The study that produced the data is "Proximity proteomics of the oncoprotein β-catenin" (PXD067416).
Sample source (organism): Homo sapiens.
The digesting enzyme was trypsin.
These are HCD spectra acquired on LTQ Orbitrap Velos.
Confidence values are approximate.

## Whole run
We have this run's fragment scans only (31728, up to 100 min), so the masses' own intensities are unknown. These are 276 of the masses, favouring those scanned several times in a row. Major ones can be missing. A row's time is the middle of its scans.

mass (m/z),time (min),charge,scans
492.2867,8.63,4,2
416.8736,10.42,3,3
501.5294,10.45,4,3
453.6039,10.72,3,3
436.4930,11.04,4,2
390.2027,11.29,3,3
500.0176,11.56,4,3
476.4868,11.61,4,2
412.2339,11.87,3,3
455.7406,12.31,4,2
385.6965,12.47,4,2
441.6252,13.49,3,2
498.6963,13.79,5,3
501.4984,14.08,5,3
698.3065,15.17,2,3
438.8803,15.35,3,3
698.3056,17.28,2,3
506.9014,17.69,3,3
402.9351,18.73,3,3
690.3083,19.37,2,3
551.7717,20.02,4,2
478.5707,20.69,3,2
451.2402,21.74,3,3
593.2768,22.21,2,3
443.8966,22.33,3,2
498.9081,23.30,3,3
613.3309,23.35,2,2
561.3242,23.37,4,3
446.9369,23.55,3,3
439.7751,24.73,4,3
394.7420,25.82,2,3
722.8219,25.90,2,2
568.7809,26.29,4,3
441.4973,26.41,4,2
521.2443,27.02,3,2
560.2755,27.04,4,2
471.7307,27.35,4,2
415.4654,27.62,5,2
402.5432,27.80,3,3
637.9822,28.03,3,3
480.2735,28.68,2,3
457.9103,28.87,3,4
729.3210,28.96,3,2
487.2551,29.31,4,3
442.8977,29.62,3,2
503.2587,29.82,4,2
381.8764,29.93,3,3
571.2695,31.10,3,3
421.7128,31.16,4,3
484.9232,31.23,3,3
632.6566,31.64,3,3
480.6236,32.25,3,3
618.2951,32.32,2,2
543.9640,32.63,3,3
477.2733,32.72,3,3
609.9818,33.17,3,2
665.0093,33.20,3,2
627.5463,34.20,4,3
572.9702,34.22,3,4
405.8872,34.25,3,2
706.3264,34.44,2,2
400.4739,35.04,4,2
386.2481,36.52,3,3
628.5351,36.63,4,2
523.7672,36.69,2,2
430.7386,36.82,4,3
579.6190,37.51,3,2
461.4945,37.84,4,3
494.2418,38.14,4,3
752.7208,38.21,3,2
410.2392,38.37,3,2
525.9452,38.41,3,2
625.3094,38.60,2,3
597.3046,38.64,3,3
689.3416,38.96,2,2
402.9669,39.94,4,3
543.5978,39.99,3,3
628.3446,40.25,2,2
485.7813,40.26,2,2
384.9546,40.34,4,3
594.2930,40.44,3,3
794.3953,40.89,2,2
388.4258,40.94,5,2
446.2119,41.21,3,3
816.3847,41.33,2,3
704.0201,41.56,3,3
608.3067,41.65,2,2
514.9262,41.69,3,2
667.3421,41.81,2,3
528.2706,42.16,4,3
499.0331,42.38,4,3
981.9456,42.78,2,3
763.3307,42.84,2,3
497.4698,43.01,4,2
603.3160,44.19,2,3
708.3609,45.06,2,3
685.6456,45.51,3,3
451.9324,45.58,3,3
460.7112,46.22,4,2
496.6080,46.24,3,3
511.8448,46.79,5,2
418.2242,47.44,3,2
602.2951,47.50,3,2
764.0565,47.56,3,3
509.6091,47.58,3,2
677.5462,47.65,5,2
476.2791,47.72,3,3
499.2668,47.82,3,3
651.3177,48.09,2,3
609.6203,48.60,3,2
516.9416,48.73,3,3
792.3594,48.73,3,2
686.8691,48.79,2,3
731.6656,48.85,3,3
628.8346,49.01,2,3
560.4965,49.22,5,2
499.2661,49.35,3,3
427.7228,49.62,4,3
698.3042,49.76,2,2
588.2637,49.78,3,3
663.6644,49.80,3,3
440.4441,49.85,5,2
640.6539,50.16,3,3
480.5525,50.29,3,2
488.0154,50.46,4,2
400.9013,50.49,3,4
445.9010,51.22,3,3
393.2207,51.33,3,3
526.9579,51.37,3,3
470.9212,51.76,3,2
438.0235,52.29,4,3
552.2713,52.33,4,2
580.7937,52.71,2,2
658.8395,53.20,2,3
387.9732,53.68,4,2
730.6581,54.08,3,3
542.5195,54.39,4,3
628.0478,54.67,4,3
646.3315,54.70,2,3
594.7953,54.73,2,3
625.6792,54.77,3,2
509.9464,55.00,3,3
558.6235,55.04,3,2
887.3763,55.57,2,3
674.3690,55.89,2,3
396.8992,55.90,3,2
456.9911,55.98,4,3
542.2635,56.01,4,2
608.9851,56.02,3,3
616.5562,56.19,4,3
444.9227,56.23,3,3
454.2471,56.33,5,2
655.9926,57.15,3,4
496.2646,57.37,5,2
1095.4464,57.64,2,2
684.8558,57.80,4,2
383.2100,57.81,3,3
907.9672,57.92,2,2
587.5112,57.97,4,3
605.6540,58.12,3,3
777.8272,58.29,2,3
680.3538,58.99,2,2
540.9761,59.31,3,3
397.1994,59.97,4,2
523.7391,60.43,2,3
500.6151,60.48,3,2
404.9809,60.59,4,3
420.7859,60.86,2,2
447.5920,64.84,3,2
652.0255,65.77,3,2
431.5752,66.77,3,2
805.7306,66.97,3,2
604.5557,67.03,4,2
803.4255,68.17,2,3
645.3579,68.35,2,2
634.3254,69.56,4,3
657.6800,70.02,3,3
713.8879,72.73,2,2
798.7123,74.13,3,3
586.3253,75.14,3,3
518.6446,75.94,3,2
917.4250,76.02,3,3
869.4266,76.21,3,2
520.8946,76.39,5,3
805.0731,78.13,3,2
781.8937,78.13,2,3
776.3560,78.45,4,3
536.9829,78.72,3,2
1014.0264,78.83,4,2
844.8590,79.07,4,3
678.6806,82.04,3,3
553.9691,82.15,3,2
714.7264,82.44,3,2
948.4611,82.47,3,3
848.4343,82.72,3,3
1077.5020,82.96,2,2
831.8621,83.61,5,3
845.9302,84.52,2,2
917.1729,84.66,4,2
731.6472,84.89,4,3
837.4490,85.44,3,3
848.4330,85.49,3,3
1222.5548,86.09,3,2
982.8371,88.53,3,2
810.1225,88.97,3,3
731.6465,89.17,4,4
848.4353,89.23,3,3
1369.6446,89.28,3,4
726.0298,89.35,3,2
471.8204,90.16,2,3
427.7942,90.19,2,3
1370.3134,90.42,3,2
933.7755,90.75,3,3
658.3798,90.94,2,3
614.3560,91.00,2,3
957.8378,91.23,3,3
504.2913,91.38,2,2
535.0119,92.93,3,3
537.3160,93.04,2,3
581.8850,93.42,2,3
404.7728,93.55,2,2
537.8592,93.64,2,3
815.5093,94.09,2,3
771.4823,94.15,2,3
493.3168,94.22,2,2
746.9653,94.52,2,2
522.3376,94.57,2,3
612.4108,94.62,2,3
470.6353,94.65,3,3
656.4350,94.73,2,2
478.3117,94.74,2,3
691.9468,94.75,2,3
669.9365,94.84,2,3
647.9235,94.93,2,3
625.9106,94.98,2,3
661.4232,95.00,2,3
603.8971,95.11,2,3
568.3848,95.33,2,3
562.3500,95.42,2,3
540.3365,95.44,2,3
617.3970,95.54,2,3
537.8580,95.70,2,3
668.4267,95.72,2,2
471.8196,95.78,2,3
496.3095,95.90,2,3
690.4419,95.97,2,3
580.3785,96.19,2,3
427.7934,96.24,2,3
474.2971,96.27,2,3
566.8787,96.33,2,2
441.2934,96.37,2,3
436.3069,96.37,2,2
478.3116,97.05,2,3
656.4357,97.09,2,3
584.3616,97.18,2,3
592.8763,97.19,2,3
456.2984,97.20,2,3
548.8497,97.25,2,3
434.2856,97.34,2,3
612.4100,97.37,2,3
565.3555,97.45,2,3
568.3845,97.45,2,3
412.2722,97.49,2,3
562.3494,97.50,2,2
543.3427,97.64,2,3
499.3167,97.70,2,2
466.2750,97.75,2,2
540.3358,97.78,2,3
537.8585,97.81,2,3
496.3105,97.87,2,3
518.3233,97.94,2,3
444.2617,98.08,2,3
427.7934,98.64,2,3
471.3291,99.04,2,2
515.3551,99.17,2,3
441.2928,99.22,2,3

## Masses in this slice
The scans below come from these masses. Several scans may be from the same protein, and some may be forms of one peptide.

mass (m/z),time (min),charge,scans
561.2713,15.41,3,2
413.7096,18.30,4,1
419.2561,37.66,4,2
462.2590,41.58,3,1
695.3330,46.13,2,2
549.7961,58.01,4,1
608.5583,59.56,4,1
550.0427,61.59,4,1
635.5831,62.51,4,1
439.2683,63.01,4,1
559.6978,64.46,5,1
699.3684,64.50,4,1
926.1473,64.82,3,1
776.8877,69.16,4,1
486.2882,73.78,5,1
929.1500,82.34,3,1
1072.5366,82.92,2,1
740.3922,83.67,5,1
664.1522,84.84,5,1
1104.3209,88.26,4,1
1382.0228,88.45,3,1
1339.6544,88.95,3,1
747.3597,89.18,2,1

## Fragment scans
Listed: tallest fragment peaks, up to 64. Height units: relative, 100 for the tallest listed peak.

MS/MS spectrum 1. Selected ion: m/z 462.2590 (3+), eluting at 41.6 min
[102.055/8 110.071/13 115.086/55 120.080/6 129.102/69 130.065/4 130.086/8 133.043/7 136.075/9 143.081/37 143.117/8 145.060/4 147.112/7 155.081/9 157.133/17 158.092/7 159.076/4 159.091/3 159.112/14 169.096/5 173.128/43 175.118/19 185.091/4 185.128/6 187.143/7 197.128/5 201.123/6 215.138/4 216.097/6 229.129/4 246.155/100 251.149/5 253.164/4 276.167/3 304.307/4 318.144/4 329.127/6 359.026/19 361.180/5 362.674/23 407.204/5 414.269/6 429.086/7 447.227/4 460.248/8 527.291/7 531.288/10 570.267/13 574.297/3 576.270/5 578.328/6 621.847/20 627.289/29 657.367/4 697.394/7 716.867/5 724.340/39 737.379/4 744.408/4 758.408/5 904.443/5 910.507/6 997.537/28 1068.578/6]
Peptide candidates:
#1 AASGALRNLAVDAR, almost certain, 99%
Protein: Catenin delta-1 (CTNND1, O60716)
Marked peaks:
a2	115.086
b2	143.081
y1-NH3	158.092
y1	175.118
ASG internal	216.097
y2-NH3	229.129
y2	246.155
y3	361.180
y4	460.248
y5	531.288
y11²⁺	578.328
y12²⁺	621.847
y13²⁺	657.367
y7	758.408

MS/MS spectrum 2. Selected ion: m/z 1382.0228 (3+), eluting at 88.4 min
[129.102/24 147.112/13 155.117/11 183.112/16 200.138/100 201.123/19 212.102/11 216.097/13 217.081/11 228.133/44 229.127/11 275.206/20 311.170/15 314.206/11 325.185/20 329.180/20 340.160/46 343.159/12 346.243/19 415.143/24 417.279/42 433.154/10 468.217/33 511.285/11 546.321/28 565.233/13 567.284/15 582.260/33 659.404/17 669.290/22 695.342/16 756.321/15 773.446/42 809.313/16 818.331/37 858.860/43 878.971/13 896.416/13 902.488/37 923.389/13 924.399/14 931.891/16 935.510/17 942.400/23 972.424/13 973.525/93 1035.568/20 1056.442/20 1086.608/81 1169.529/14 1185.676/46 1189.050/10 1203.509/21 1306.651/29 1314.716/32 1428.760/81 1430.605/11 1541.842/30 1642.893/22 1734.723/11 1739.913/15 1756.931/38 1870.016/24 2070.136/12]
Peptide candidates:
#1 NLPGGQQNSSWNFSEDTVISILNTINEVIAENLEAAKK, almost certain, 99%
Protein: Catenin delta-1 (CTNND1, O60716)
Marked peaks:
y1-H2O	129.102
y1	147.112
TV-H2O internal	183.112
a2	200.138
TV internal	201.123
PGG internal	212.102
NT internal	216.097
SE internal	217.081
b2	228.133
y2	275.206
LNT-H2O internal	311.170
TVI internal	314.206
b3	325.185
LNT internal	329.180
PGGQ internal	340.160
NEV internal	343.159
y3	346.243
y4	417.279
SEDT internal	433.154
PGGQQ internal	468.217
y5	546.321
b6	567.284
PGGQQN internal	582.260
y6	659.404
b7	695.342
y7	773.446
y16²⁺	878.971
b9	896.416
y8	902.488
y17²⁺	935.510
y9	973.525
y19²⁺	1035.568
y10	1086.608
b11	1169.529
y11	1185.676
y12	1314.716
y13	1428.760
y14	1541.842
y15	1642.893
y16-NH3	1739.913
y16	1756.931
y17	1870.016
y19	2070.136

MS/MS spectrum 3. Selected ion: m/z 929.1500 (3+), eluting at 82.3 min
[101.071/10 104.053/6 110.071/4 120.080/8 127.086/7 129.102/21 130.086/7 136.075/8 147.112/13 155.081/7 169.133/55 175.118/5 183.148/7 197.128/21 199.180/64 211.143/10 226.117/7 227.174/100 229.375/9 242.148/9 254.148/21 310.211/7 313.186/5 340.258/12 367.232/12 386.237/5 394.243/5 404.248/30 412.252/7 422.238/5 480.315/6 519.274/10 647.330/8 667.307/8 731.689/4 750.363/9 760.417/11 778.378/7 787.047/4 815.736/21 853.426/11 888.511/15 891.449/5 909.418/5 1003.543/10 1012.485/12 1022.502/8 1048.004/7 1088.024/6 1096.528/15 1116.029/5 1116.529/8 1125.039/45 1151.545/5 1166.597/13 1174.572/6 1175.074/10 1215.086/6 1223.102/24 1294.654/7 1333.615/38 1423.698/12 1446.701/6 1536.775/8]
Peptide candidates:
#1 LILPVGPAGGNQMLEQYDKLQDGSIK picked at isotope +1, highly likely, 90%
Protein: Protein-L-isoaspartate(D-aspartate) O-methyltransferase (PCMT1, P22061)
Marked peaks:
immonium Q	101.071
immonium M	104.053
GP-CO internal	127.086
y1-H2O	129.102
y1-NH3	130.086
immonium Y	136.075
y1	147.112
GP internal	155.081
PV-CO internal	169.133
LP-CO internal	183.148
PV internal	197.128
a2	199.180
LP internal	211.143
GPA internal	226.117
b2	227.174
LQ internal	242.148
PVG internal	254.148
LPV internal	310.211
b3	340.258
LPVG internal	367.232
y4-H2O	386.237
y4	404.248
PVGPA internal	422.238
y5	519.274
y6	647.330
y7	760.417
y23³⁺	815.736
y24³⁺	853.426
y8	888.511
y9	1003.543
y18²⁺	1012.485
y19²⁺	1048.004
y20-NH3²⁺	1088.024
y20²⁺	1096.528
y21-H2O²⁺	1116.029
y21-NH3²⁺	1116.529
y21²⁺	1125.039
y10	1166.597
y22²⁺	1174.572
y22²⁺ isotope	1175.074
y23²⁺	1223.102
y11	1294.654
y12	1423.698
y13	1536.775

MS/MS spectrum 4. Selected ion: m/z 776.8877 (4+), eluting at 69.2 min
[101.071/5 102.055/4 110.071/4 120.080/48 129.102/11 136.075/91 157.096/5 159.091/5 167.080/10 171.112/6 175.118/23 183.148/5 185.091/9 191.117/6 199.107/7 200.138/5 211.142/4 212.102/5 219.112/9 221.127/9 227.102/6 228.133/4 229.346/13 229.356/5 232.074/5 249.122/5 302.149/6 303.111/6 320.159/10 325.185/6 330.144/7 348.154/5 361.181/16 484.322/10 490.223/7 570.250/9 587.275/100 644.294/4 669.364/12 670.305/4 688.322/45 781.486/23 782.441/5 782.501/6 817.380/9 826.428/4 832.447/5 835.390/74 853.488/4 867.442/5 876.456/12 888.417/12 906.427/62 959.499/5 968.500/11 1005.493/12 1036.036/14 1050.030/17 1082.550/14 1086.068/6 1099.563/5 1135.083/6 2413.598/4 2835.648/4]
Peptide candidates:
#1 NGRVEIIANDQGNRITPSYVAFTPEGER picked at isotope +1, highly likely, 90%
Protein: Endoplasmic reticulum chaperone BiP (HSPA5, P11021)
Marked peaks:
immonium Q	101.071
immonium E	102.055
immonium F	120.080
immonium Y	136.075
PS-CO internal	157.096
PS-H2O internal	167.080
VA internal	171.112
y1	175.118
PS internal	185.091
AF-CO internal	191.117
TP internal	199.107
AF internal	219.112
FT-CO internal	221.127
PE internal	227.102
FT internal	249.122
AFT-H2O internal	302.149
AFT internal	320.159
PSY-H2O internal	330.144
PSY internal	348.154
y3	361.181
y4	490.223
y5-NH3	570.250
y5	587.275
b6	669.364
y6	688.322
b7	782.441
y7-H2O	817.380
y7	835.390
b8	853.488
b16²⁺	876.456
y8-H2O	888.417
y8	906.427
b18-H2O²⁺	959.499
b18²⁺	968.500
y9	1005.493
b19²⁺	1050.030
b10	1082.550
b20²⁺	1099.563
b21²⁺	1135.083

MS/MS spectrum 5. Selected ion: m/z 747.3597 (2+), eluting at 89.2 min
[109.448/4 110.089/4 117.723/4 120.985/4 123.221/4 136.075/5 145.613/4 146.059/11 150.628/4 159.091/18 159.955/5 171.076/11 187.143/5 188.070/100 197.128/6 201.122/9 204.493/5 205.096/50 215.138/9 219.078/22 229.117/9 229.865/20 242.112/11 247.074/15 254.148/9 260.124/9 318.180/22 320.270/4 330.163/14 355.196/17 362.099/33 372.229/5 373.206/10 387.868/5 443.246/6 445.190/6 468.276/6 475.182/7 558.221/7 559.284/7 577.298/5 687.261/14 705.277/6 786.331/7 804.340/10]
Peptide candidates:
#1 DMDLTEVITGTLW, almost certain, 99%
Protein: Catenin delta-1 (CTNND1, O60716)
Marked peaks:
immonium W	159.091
LT-CO internal	187.143
LT-H2O internal	197.128
DL-CO internal	201.122
y1	205.096
LT internal	215.138
a2	219.078
DL internal	229.117
TGT-H2O internal	242.112
b2	247.074
TGT internal	260.124
y2	318.180
DLT internal	330.163
b3	362.099
ITGT internal	373.206
LTEV internal	443.246
b4	475.182
b5-H2O	558.221
y5-H2O	559.284
y5	577.298
b6-H2O	687.261
b6	705.277
b7-H2O	786.331
b7	804.340

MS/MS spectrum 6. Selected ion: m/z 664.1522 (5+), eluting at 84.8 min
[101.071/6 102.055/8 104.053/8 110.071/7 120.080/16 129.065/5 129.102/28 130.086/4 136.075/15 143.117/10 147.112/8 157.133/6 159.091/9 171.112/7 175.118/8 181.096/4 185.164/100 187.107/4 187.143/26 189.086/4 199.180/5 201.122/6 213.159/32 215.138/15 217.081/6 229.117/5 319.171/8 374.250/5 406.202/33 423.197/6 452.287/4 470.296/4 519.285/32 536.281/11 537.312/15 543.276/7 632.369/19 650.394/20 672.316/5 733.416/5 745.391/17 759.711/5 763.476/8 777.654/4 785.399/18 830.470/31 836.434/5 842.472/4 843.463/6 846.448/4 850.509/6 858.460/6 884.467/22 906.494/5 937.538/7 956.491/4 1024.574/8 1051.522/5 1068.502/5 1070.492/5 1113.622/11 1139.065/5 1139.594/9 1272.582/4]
Peptide candidates:
#1 VLEKDAEVIVDWRPLDDALDSSSILYARK, highly likely, 90%
Protein: TBC1 domain family member 15 (TBC1D15, Q8TC07)
Marked peaks:
immonium E	102.055
y1-H2O	129.102
y1-NH3	130.086
immonium Y	136.075
y1	147.112
immonium W	159.091
a2	185.164
SI internal	201.122
b2	213.159
EV internal	229.117
y3	374.250
b4-H2O	452.287
b4	470.296
y4	537.312
y5	650.394
y6	763.476
b7	785.399
y7	850.509
b8	884.467
y8	937.538
y9	1024.574
y10	1139.594

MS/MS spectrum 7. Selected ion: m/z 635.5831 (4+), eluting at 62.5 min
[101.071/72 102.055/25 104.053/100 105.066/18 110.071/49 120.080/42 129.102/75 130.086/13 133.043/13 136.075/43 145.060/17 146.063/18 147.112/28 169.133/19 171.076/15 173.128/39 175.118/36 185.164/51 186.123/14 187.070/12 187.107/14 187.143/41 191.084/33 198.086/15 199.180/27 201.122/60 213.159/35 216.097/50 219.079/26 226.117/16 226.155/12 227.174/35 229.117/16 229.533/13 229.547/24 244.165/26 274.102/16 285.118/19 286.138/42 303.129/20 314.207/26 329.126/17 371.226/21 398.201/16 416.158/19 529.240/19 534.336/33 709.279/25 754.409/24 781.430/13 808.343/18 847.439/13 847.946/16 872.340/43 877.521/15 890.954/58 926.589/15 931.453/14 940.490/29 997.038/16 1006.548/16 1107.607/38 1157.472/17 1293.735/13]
Peptide candidates:
#1 MSQSIIVSGESGAGKTENTKFVLR, highly likely, 90%
Protein: Unconventional myosin-VI (MYO6, Q9UM54)
Marked peaks:
immonium Q	101.071
immonium E	102.055
immonium M	104.053
immonium F	120.080
y1	175.118
a2	191.084
SGA-H2O internal	198.086
SGA internal	216.097
b2	219.079
SGE internal	274.102
SQS-H2O internal	285.118
SQS internal	303.129
SII internal	314.207
b3-H2O	329.126
b4-H2O	416.158
b5-H2O	529.240
y4	534.336
y14²⁺	754.409
y16²⁺	847.439
y16²⁺ isotope	847.946
y7	877.521
y17²⁺	890.954
y18²⁺	940.490
y19²⁺	997.038
y9	1107.607

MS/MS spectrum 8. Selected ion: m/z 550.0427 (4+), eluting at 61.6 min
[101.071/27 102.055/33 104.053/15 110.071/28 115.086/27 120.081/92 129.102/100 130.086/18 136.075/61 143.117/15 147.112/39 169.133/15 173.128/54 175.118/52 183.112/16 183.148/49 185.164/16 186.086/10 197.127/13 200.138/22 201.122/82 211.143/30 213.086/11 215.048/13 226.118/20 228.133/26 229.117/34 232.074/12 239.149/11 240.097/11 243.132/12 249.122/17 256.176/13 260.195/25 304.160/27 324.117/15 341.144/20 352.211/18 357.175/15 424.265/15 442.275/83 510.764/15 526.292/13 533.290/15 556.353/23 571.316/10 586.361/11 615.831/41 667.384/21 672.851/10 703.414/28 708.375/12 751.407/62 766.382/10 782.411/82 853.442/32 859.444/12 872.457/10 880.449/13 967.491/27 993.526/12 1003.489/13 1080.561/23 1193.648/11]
Peptide candidates:
#1 VRVSPQDANPLMAN[Deamidated]GTLTRR, highly likely, 90%
Protein: Catenin delta-1 (CTNND1, O60716)
Marked peaks:
immonium Q	101.071
immonium M	104.053
b2-NH3²⁺	120.081
y1	175.118
b2-NH3	239.149
b2	256.176
PQD internal	341.144
y6²⁺	352.211
b4-H2O	424.265
b4	442.275
y9²⁺	510.764
y11²⁺	615.831
b6	667.384
y12²⁺	672.851
y6	703.414
y13²⁺	708.375
b7	782.411
b8	853.442
y8-NH3	872.457
b9	967.491
y9-NH3	1003.489

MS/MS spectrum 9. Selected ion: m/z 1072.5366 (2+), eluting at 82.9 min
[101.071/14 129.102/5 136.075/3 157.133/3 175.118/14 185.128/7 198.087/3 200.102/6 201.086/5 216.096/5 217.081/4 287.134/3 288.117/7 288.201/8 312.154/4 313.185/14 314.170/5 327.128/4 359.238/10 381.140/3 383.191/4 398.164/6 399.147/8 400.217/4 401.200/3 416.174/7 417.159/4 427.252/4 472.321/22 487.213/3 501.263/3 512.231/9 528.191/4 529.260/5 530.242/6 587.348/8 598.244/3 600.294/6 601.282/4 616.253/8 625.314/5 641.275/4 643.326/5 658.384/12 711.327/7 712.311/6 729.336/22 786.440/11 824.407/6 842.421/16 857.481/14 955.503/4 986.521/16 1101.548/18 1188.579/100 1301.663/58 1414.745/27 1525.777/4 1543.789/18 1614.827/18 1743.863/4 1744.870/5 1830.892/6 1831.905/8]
Peptide candidates:
#1 IAQSEAELISDEAQADLALR picked at isotope +1, highly likely, 90%
Protein: Unconventional myosin-VI (MYO6, Q9UM54)
Marked peaks:
immonium Q	101.071
a2	157.133
y1	175.118
b2	185.128
QS-H2O internal	198.087
AQ internal	200.102
EA internal	201.086
QS internal	216.096
SE internal	217.081
AQS internal	287.134
SEA internal	288.117
y2	288.201
b3	313.185
AEL internal	314.170
y3	359.238
b4-NH3	383.191
b4	400.217
AQSE internal	416.174
SEAE internal	417.159
AELI internal	427.252
y4	472.321
a5	501.263
b5-NH3	512.231
b5	529.260
y5	587.348
b6	600.294
y6	658.384
b7-H2O	711.327
b7-NH3	712.311
b7	729.336
y7	786.440
b8-H2O	824.407
b8	842.421
y8	857.481
b9	955.503
y9	986.521
y10	1101.548
y11	1188.579
y12	1301.663
y13	1414.745
y14-H2O	1525.777
y14	1543.789
y15	1614.827
y16	1743.863
y16 isotope	1744.870
y17	1830.892
y17 isotope	1831.905

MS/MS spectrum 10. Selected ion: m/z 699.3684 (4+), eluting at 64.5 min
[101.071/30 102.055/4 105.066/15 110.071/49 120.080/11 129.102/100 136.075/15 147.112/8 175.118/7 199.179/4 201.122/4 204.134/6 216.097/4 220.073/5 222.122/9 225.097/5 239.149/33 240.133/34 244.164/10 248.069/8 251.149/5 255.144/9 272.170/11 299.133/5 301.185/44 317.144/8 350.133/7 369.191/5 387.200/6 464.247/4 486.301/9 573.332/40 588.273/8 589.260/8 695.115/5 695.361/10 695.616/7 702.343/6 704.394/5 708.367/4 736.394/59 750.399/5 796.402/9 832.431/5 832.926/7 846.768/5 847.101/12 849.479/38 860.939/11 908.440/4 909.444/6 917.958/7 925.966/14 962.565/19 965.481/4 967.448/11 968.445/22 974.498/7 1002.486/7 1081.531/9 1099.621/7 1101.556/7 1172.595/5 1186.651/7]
Peptide candidates:
#1 QKFSDLKLNGPQDHSHLLYSTIPR, almost certain, 99%
Protein: Catenin delta-1 (CTNND1, O60716)
Marked peaks:
a1	101.071
immonium H	110.071
b2-H2O²⁺	120.080
immonium Y	136.075
y1	175.118
HS internal	225.097
b2-H2O	239.149
b2-NH3	240.133
HL internal	251.149
y2-NH3	255.144
y2	272.170
FSD internal	350.133
b3-NH3	387.200
y4	486.301
y5	573.332
b5-H2O	588.273
b5-NH3	589.260
prec-NH3⁴⁺	695.115
prec-NH3⁴⁺ isotope	695.361
prec-NH3⁴⁺ 2nd isotope	695.616
b6-NH3	702.343
y6	736.394
y14²⁺	832.431
y14²⁺ isotope	832.926
y22³⁺	846.768
y22³⁺ isotope	847.101
y7	849.479
y15²⁺	860.939
b16-NH3²⁺	908.440
y16-NH3²⁺	909.444
y16²⁺	917.958
y8	962.565
y17²⁺	974.498
y9	1099.621
y10	1186.651
Likely co-fragmented peptide: TSQLGDSPFYPGK (2+), giving y1 147.112, y2 204.134, y3 301.185, b3 317.144, y4 464.247, y6 708.367, y9 967.448

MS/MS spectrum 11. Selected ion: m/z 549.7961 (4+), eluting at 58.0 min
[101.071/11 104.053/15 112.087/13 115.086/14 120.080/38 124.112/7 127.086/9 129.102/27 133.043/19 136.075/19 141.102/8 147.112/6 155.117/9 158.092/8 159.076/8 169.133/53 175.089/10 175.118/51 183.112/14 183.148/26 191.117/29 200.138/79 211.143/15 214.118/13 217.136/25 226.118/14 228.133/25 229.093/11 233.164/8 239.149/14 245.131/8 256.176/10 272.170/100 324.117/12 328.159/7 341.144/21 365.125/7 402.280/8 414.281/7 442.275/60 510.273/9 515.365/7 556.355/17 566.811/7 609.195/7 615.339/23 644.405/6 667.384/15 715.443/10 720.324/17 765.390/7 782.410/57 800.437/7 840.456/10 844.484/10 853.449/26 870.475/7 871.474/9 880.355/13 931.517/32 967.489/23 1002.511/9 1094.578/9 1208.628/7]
Against scan 8, this peptide measures about 0.99 Da lighter. Recurring here: that scan's b2, b4, b6, b7, b8, b9 and y1. Shifted by that mass, divided by the ion's charge: that scan's y9²⁺ to 510.273, y11²⁺ to 615.339.
Peptide candidates:
#1 VRVSPQDANPLMANGTLTRR, highly likely, 90%
Protein: Catenin delta-1 (CTNND1, O60716)
Marked peaks:
immonium Q	101.071
immonium M	104.053
immonium R-NH3	112.087
b2-NH3²⁺	120.080
y1-NH3	158.092
y1	175.118
b2-NH3	239.149
b2	256.176
PQD internal	341.144
a4	414.281
b4	442.275
y9²⁺	510.273
y10²⁺	566.811
y11²⁺	615.339
b6	667.384
y14²⁺	765.390
b7	782.410
y7-NH3	800.437
b8	853.449
y8-NH3	871.474
b9	967.489
y9-NH3	1002.511

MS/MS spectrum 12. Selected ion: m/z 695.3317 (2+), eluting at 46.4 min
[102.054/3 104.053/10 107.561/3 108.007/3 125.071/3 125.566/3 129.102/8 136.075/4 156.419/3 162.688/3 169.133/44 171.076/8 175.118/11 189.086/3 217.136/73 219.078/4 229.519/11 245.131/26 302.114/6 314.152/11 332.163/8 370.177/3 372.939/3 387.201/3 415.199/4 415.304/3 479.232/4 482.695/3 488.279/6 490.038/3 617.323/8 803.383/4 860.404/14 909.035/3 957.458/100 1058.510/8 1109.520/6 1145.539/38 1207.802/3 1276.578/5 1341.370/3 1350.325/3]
Peptide candidates:
#1 IMSTPGGEEAIER, highly likely, 90%
Protein: Kinesin-like protein KIF1B (KIF1B, O60333)
Marked peaks:
immonium E	102.054
immonium M	104.053
ST-H2O internal	171.076
y1	175.118
ST internal	189.086
a2	217.136
MS internal	219.078
b2	245.131
b3-H2O	314.152
b3	332.163
b4-H2O	415.199
y9²⁺	479.232
y4	488.279
y5	617.323
y7	803.383
y8	860.404
y9	957.458
y10	1058.510
y11	1145.539
y12	1276.578

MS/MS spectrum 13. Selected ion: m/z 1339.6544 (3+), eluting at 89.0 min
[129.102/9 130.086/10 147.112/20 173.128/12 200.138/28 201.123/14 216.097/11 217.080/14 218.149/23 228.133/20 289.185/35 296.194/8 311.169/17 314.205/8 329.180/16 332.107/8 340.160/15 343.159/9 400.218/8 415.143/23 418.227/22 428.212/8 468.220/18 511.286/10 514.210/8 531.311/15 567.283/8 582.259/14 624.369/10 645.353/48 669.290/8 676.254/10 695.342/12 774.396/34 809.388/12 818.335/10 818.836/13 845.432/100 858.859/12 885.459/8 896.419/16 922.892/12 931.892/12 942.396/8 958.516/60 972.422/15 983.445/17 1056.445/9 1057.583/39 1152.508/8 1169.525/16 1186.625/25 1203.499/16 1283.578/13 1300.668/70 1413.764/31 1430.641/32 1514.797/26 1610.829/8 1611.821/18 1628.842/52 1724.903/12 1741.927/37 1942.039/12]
Peptide candidates:
#1 NLPGGQQNSSWNFSEDTVISILNTINEVIAENLEAAK picked at isotope +1, highly likely, 85%
Protein: Catenin delta-1 (CTNND1, O60716)
Marked peaks:
y1-H2O	129.102
y1-NH3	130.086
y1	147.112
a2	200.138
y2-NH3	201.123
NT internal	216.097
SE internal	217.080
y2	218.149
b2	228.133
y3	289.185
TVI-H2O internal	296.194
LNT-H2O internal	311.169
TVI internal	314.205
LNT internal	329.180
SED internal	332.107
PGGQ internal	340.160
NEV internal	343.159
y4-H2O	400.218
y4	418.227
IAEN internal	428.212
PGGQQ internal	468.220
y5	531.311
b6	567.283
PGGQQN internal	582.259
y6	645.353
b7	695.342
y7	774.396
b8	809.388
y8	845.432
b9	896.419
y9	958.516
b10	983.445
y10	1057.583
b11-NH3	1152.508
b11	1169.525
y11	1186.625
b12	1283.578
y12	1300.668
b13	1430.641
y14	1514.797
y15-H2O	1610.829
y15-NH3	1611.821
y15	1628.842
y16-NH3	1724.903
y16	1741.927
y18	1942.039

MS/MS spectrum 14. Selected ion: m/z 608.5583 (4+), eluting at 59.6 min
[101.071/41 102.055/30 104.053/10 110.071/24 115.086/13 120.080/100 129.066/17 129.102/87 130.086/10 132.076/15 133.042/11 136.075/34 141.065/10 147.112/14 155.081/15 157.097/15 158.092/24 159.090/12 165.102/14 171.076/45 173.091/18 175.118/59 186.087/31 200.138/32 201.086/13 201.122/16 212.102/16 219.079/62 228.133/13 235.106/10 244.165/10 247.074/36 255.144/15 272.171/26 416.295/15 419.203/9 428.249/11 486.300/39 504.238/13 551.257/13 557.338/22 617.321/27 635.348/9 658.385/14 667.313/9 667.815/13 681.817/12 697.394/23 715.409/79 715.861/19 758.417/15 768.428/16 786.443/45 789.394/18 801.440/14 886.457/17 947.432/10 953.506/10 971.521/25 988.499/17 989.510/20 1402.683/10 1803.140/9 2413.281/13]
Peptide candidates:
#1 DFRKNGN[Deamidated]GGPGPYVGQAGTATLPR, about even, 45%
#2 DFRKN[Deamidated]GNGGPGPYVGQAGTATLPR, about even, 45%
Protein: Catenin delta-1 (CTNND1, O60716)
Marked peaks (first sequence):
immonium Q	101.071
immonium F	120.080
AG internal	129.066
VG-CO internal	129.102
immonium Y	136.075
GP internal	155.081
VG internal	157.097
y1-NH3	158.092
TA internal	173.091
y1	175.118
GQ internal	186.087
GGP internal	212.102
a2	235.106
y2-NH3	255.144
y2	272.171
b3	419.203
y4	486.300
b11²⁺	551.257
y5	557.338
y6	658.385
y7-H2O	697.394
y7	715.409
y8-H2O	768.428
y8	786.443
b9	947.432
y10-H2O	953.506
y10	971.521

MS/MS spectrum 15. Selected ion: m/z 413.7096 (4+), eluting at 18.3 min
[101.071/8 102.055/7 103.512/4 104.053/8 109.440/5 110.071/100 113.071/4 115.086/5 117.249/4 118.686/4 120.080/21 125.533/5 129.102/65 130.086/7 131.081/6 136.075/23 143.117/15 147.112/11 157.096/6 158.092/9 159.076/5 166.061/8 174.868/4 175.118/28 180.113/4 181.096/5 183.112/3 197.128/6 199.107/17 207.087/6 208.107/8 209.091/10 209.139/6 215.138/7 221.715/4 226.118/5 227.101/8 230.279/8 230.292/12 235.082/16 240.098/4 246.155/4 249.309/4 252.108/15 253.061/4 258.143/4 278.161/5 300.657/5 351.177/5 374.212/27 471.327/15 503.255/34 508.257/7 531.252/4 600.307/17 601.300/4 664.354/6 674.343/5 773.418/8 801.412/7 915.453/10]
Peptide candidates:
#1 NHVFRFNHPEQAR, almost certain, 99%
Protein: Kinesin-like protein KIF1B (KIF1B, O60333) (or a close relative)
Marked peaks:
immonium Q	101.071
immonium E	102.055
immonium H	110.071
immonium F	120.080
y1-NH3	158.092
y1	175.118
PE-CO internal	199.107
PE-H2O internal	209.091
PE internal	227.101
b2-NH3	235.082
y2	246.155
b2	252.108
y5²⁺	300.657
b3	351.177
y3	374.212
y4	503.255
y5	600.307
y5 isotope	601.300
a6	773.418
b6	801.412
b7	915.453

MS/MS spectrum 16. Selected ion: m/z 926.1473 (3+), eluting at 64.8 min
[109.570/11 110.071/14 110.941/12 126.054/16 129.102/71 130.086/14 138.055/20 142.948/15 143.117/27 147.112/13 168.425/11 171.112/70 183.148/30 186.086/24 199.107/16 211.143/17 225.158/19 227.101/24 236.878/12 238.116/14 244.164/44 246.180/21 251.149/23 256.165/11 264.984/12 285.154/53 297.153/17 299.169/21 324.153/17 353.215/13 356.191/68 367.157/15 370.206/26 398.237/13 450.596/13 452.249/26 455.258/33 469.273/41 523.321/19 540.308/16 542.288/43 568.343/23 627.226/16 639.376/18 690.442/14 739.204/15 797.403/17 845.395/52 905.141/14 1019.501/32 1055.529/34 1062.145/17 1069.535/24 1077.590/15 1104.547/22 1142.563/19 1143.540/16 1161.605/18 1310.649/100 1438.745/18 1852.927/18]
Peptide candidates:
#1 VAVNALAVGEPGTASKPASPIGGPTQEEK picked at isotope +1, highly likely, 85%
Protein: E1A-binding protein p400 (EP400, Q96L91)
Marked peaks:
y1-H2O	129.102
y1-NH3	130.086
a2	143.117
y1	147.112
b2	171.112
ALA internal	256.165
AVN internal	285.154
NAL internal	299.169
AVNA internal	356.191
NALA internal	370.206
VNAL internal	398.237
b5	455.258
PGTASK internal	542.288
b6	568.343
b7	639.376
y8	845.395
y21²⁺	1019.501
y10	1055.529
y23²⁺	1104.547
y11	1142.563
y13	1310.649
y14	1438.745

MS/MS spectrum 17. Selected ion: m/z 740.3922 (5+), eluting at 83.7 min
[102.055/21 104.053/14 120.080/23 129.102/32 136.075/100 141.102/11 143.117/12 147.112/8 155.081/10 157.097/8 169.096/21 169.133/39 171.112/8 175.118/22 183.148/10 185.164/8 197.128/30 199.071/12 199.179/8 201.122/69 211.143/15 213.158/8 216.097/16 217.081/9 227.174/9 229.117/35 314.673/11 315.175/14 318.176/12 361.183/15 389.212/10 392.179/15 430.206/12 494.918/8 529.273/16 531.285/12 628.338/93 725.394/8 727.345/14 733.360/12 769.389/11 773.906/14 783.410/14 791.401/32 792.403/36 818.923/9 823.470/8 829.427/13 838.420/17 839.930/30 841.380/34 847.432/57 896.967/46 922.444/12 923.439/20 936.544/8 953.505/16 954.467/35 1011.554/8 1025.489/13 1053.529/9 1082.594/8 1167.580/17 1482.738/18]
Peptide candidates:
#1 GVPLYRHIADLAGNSEVILPVPAFNVINGGSHAGNK picked at isotope +1, highly likely, 90%
Protein: Alpha-enolase (ENO1, P06733)
Marked peaks:
immonium E	102.055
immonium F	120.080
a2	129.102
immonium Y	136.075
PA-CO internal	141.102
y1	147.112
b2	157.097
PA internal	169.096
VP-CO internal	169.133
PL-CO internal	183.148
VI-CO internal	185.164
VP internal	197.128
SE-H2O internal	199.071
IL-CO internal	199.179
DL-CO internal	201.122
PL internal	211.143
VI internal	213.158
SE internal	217.081
IL internal	227.174
DL internal	229.117
y3	318.176
FNV internal	361.183
y4	389.212
PAFN internal	430.206
y15³⁺	494.918
PAFNV internal	529.273
y8	727.345
y15-NH3²⁺	733.360
b15-H2O²⁺	773.906
y16²⁺	791.401
b16-H2O²⁺	838.420
y17²⁺	839.930
y9	841.380
b16²⁺	847.432
b17²⁺	896.967
b8	936.544
b18²⁺	953.505
y10	954.467
y11	1053.529
y12	1167.580
y15	1482.738

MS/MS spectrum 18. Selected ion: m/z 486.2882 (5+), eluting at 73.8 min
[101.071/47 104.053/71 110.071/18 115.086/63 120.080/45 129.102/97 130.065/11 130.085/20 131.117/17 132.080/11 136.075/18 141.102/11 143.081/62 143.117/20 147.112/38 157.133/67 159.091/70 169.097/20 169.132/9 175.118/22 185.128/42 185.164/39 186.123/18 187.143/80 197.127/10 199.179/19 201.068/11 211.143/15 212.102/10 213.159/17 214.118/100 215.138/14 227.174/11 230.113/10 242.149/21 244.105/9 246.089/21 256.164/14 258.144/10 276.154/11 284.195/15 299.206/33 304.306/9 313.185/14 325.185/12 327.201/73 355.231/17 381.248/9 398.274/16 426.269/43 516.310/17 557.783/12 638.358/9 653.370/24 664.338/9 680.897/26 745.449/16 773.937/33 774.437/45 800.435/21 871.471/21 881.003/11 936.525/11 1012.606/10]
Peptide candidates:
#1 AAALVLQTIWGYKELRKPLEK, almost certain, 99%
Protein: Catenin delta-1 (CTNND1, O60716)
Marked peaks:
immonium Q	101.071
a2	115.086
y1-H2O	129.102
y1-NH3	130.085
immonium Y	136.075
b2	143.081
y1	147.112
immonium W	159.091
a3	186.123
b3	214.118
AAL internal	256.164
y2-H2O	258.144
y2	276.154
ALV internal	284.195
a4	299.206
b4	327.201
AALV internal	355.231
a5	398.274
b5	426.269
y11²⁺	680.897
y12²⁺	773.937
y12²⁺ isotope	774.437
y14²⁺	881.003
y15-NH3²⁺	936.525
y8	1012.606

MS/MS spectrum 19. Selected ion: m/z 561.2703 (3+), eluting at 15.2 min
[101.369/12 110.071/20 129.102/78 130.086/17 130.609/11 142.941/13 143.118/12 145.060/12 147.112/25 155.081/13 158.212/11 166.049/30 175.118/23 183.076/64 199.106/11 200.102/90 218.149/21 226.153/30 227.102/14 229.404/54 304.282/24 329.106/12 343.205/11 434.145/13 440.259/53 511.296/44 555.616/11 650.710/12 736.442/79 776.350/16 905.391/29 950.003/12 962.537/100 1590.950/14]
Peptide candidates: no confident match

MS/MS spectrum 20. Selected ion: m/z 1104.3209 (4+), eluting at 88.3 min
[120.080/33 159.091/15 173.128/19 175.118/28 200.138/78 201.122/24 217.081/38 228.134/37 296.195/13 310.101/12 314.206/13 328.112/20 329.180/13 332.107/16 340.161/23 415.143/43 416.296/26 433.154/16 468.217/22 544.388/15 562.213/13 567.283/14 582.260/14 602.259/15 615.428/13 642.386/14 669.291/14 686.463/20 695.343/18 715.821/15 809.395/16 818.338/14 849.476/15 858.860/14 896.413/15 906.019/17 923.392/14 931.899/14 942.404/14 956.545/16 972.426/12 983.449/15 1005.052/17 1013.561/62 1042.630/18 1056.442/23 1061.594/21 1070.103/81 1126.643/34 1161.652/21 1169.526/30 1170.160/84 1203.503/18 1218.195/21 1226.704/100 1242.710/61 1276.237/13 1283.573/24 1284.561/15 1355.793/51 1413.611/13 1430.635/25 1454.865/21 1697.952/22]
Peptide candidates:
#1 NLPGGQQNSSWNFSEDTVISILNTINEVIAENLEAAKKLR picked at isotope +1, highly likely, 95%
Protein: Catenin delta-1 (CTNND1, O60716)
Marked peaks:
immonium F	120.080
immonium W	159.091
TV-CO internal	173.128
y1	175.118
a2	200.138
TV internal	201.122
SE internal	217.081
b2	228.134
TVI-H2O internal	296.195
TVI internal	314.206
LNT internal	329.180
SED internal	332.107
PGGQ internal	340.161
y3	416.296
SEDT internal	433.154
PGGQQ internal	468.217
y4	544.388
b6	567.283
PGGQQN internal	582.260
y5	615.428
y6	686.463
b7	695.343
y15²⁺	849.476
b9	896.413
y16²⁺	906.019
y17²⁺	956.545
b10	983.449
y18-NH3²⁺	1005.052
y18²⁺	1013.561
y9	1042.630
y19-NH3²⁺	1061.594
y19²⁺	1070.103
y20²⁺	1126.643
y21-NH3²⁺	1161.652
b11	1169.526
y21²⁺	1170.160
y22-NH3²⁺	1218.195
y22²⁺	1226.704
y11	1242.710
y23²⁺	1276.237
b12	1283.573
b12 isotope	1284.561
y12	1355.793
b13-NH3	1413.611
b13	1430.635
y13	1454.865
y15	1697.952

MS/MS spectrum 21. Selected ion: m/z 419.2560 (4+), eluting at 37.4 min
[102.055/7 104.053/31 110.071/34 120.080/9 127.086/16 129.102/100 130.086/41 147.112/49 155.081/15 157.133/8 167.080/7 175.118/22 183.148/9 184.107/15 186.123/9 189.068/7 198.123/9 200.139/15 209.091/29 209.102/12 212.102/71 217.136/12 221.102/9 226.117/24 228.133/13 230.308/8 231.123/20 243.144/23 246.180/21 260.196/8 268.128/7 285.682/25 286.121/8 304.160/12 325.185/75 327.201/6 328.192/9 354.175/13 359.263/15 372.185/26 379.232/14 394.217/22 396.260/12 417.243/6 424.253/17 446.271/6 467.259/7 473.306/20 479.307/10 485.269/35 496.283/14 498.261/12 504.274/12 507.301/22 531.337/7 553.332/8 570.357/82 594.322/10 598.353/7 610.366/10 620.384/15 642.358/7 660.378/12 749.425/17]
Peptide candidates:
#1 NKELIGKHAIPNLVK, almost certain, 99%
Protein: Catenin delta-1 (CTNND1, O60716)
Marked peaks:
immonium E	102.055
immonium H	110.071
y1-H2O	129.102
y1-NH3	130.086
y1	147.112
b2-NH3	226.117
b2	243.144
y2	246.180
y5²⁺	285.682
IPN internal	325.185
NLV internal	327.201
b6²⁺	328.192
b3-H2O	354.175
y3	359.263
b3	372.185
GKHA internal	394.217
PNLV internal	424.253
y8²⁺	446.271
b4-H2O	467.259
y4	473.306
b4	485.269
b9²⁺	496.283
y5-NH3	553.332
y5	570.357
b5	598.353

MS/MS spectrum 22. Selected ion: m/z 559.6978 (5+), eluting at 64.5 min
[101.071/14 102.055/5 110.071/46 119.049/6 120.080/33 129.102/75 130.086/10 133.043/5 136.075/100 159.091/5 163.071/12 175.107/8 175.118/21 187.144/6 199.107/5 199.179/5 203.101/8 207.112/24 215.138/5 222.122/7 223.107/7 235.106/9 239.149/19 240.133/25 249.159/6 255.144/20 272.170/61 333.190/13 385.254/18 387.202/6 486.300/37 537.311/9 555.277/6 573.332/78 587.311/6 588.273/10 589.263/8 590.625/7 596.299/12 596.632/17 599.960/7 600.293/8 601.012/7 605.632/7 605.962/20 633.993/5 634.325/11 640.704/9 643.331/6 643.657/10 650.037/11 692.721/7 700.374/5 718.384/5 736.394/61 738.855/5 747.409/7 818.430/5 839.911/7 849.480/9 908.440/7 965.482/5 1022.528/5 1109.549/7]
Same neutral mass as scan 10, at another charge and at about the same time. Shared peaks include scan 10's y1, y2, y4, y5, y6 and y7.
Peptide candidates:
#1 QKFSDLKLNGPQDHSHLLYSTIPR, highly likely, 90%
Protein: Catenin delta-1 (CTNND1, O60716)
Marked peaks:
a1	101.071
immonium H	110.071
b2-H2O²⁺	120.080
immonium Y	136.075
y1	175.118
TI-CO internal	187.144
FS-CO internal	207.112
TI internal	215.138
FS internal	235.106
b2-H2O	239.149
b2-NH3	240.133
y2-NH3	255.144
y2	272.170
y3	385.254
b3-NH3	387.202
y4	486.300
y5	573.332
b5-H2O	588.273
b5-NH3	589.263
y6-H2O	718.384
y6	736.394
b15-NH3²⁺	839.911
y7	849.480
b16-NH3²⁺	908.440

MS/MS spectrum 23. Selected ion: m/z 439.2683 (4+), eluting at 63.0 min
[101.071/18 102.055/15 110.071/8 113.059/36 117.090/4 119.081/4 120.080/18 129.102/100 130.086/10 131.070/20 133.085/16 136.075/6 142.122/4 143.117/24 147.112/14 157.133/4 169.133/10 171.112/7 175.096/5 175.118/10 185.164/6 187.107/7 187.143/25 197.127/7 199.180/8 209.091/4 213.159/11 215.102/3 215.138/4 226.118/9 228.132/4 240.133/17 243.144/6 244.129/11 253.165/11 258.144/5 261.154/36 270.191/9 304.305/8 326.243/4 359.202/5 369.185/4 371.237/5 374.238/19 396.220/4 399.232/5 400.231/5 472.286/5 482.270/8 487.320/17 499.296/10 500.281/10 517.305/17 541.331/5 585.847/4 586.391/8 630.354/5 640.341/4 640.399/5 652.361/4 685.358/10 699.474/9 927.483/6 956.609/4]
Peptide candidates:
#1 LRETQGIEKLVLINK, almost certain, 99%
Protein: Catenin delta-1 (CTNND1, O60716)
Marked peaks:
immonium Q	101.071
immonium E	102.055
y1-H2O	129.102
y1-NH3	130.086
y1	147.112
y2-H2O	243.144
y2-NH3	244.129
b2-NH3	253.165
y2	261.154
b2	270.191
LVL internal	326.243
a3	371.237
y3	374.238
b3	399.232
a4	472.286
b4-H2O	482.270
y4	487.320
b4	500.281
y5	586.391
b6	685.358
y6	699.474
b8	927.483
y8	956.609

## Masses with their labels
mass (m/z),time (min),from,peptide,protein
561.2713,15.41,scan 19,not assigned,-
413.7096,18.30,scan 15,NHVFRFNHPEQAR,KIF1B (or a close relative)
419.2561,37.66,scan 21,NKELIGKHAIPNLVK,CTNND1
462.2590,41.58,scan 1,AASGALRNLAVDAR,CTNND1
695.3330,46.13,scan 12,IMSTPGGEEAIER,KIF1B
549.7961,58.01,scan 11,VRVSPQDANPLMANGTLTRR,CTNND1
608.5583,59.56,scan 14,DFRKNGN[Deamidated]GGPGPYVGQAGTATLPR (uncertain),CTNND1
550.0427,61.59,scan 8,VRVSPQDANPLMAN[Deamidated]GTLTRR,CTNND1
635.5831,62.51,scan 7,MSQSIIVSGESGAGKTENTKFVLR,MYO6
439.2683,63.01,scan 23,LRETQGIEKLVLINK,CTNND1
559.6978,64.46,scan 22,QKFSDLKLNGPQDHSHLLYSTIPR,CTNND1
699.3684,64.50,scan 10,QKFSDLKLNGPQDHSHLLYSTIPR,CTNND1
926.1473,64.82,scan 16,VAVNALAVGEPGTASKPASPIGGPTQEEK picked at isotope +1,EP400
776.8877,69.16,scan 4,NGRVEIIANDQGNRITPSYVAFTPEGER picked at isotope +1,HSPA5
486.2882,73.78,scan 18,AAALVLQTIWGYKELRKPLEK,CTNND1
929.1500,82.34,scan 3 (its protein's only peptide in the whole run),LILPVGPAGGNQMLEQYDKLQDGSIK picked at isotope +1,PCMT1 (rests on one peptide)
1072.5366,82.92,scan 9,IAQSEAELISDEAQADLALR picked at isotope +1,MYO6
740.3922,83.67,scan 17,GVPLYRHIADLAGNSEVILPVPAFNVINGGSHAGNK picked at isotope +1,ENO1
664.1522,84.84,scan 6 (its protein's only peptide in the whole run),VLEKDAEVIVDWRPLDDALDSSSILYARK,TBC1D15 (rests on one peptide)
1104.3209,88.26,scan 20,NLPGGQQNSSWNFSEDTVISILNTINEVIAENLEAAKKLR picked at isotope +1,CTNND1
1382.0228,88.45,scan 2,NLPGGQQNSSWNFSEDTVISILNTINEVIAENLEAAKK,CTNND1
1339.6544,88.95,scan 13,NLPGGQQNSSWNFSEDTVISILNTINEVIAENLEAAK picked at isotope +1,CTNND1
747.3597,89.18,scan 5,DMDLTEVITGTLW,CTNND1

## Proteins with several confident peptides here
- Scans 1, 2, 5, 8, 10, 11, 13, 14, 18, 20, 21, 22 and 23: 11 peptides of Catenin delta-1 (CTNND1, O60716). These scans cover residues 44-63, 78-101, 181-204, 465-477, 729-810 and 821-841 of its 968 residues.
- Scans 7 and 9: 2 peptides of Unconventional myosin-VI (MYO6, Q9UM54). These scans cover residues 143-166 and 1016-1035 of its 1294 residues.
- Scans 12 and 15: 2 peptides of Kinesin-like protein KIF1B (KIF1B, O60333). These scans cover residues 464-476 and 629-641 of its 1816 residues. 1 of the peptides could also come from a close relative.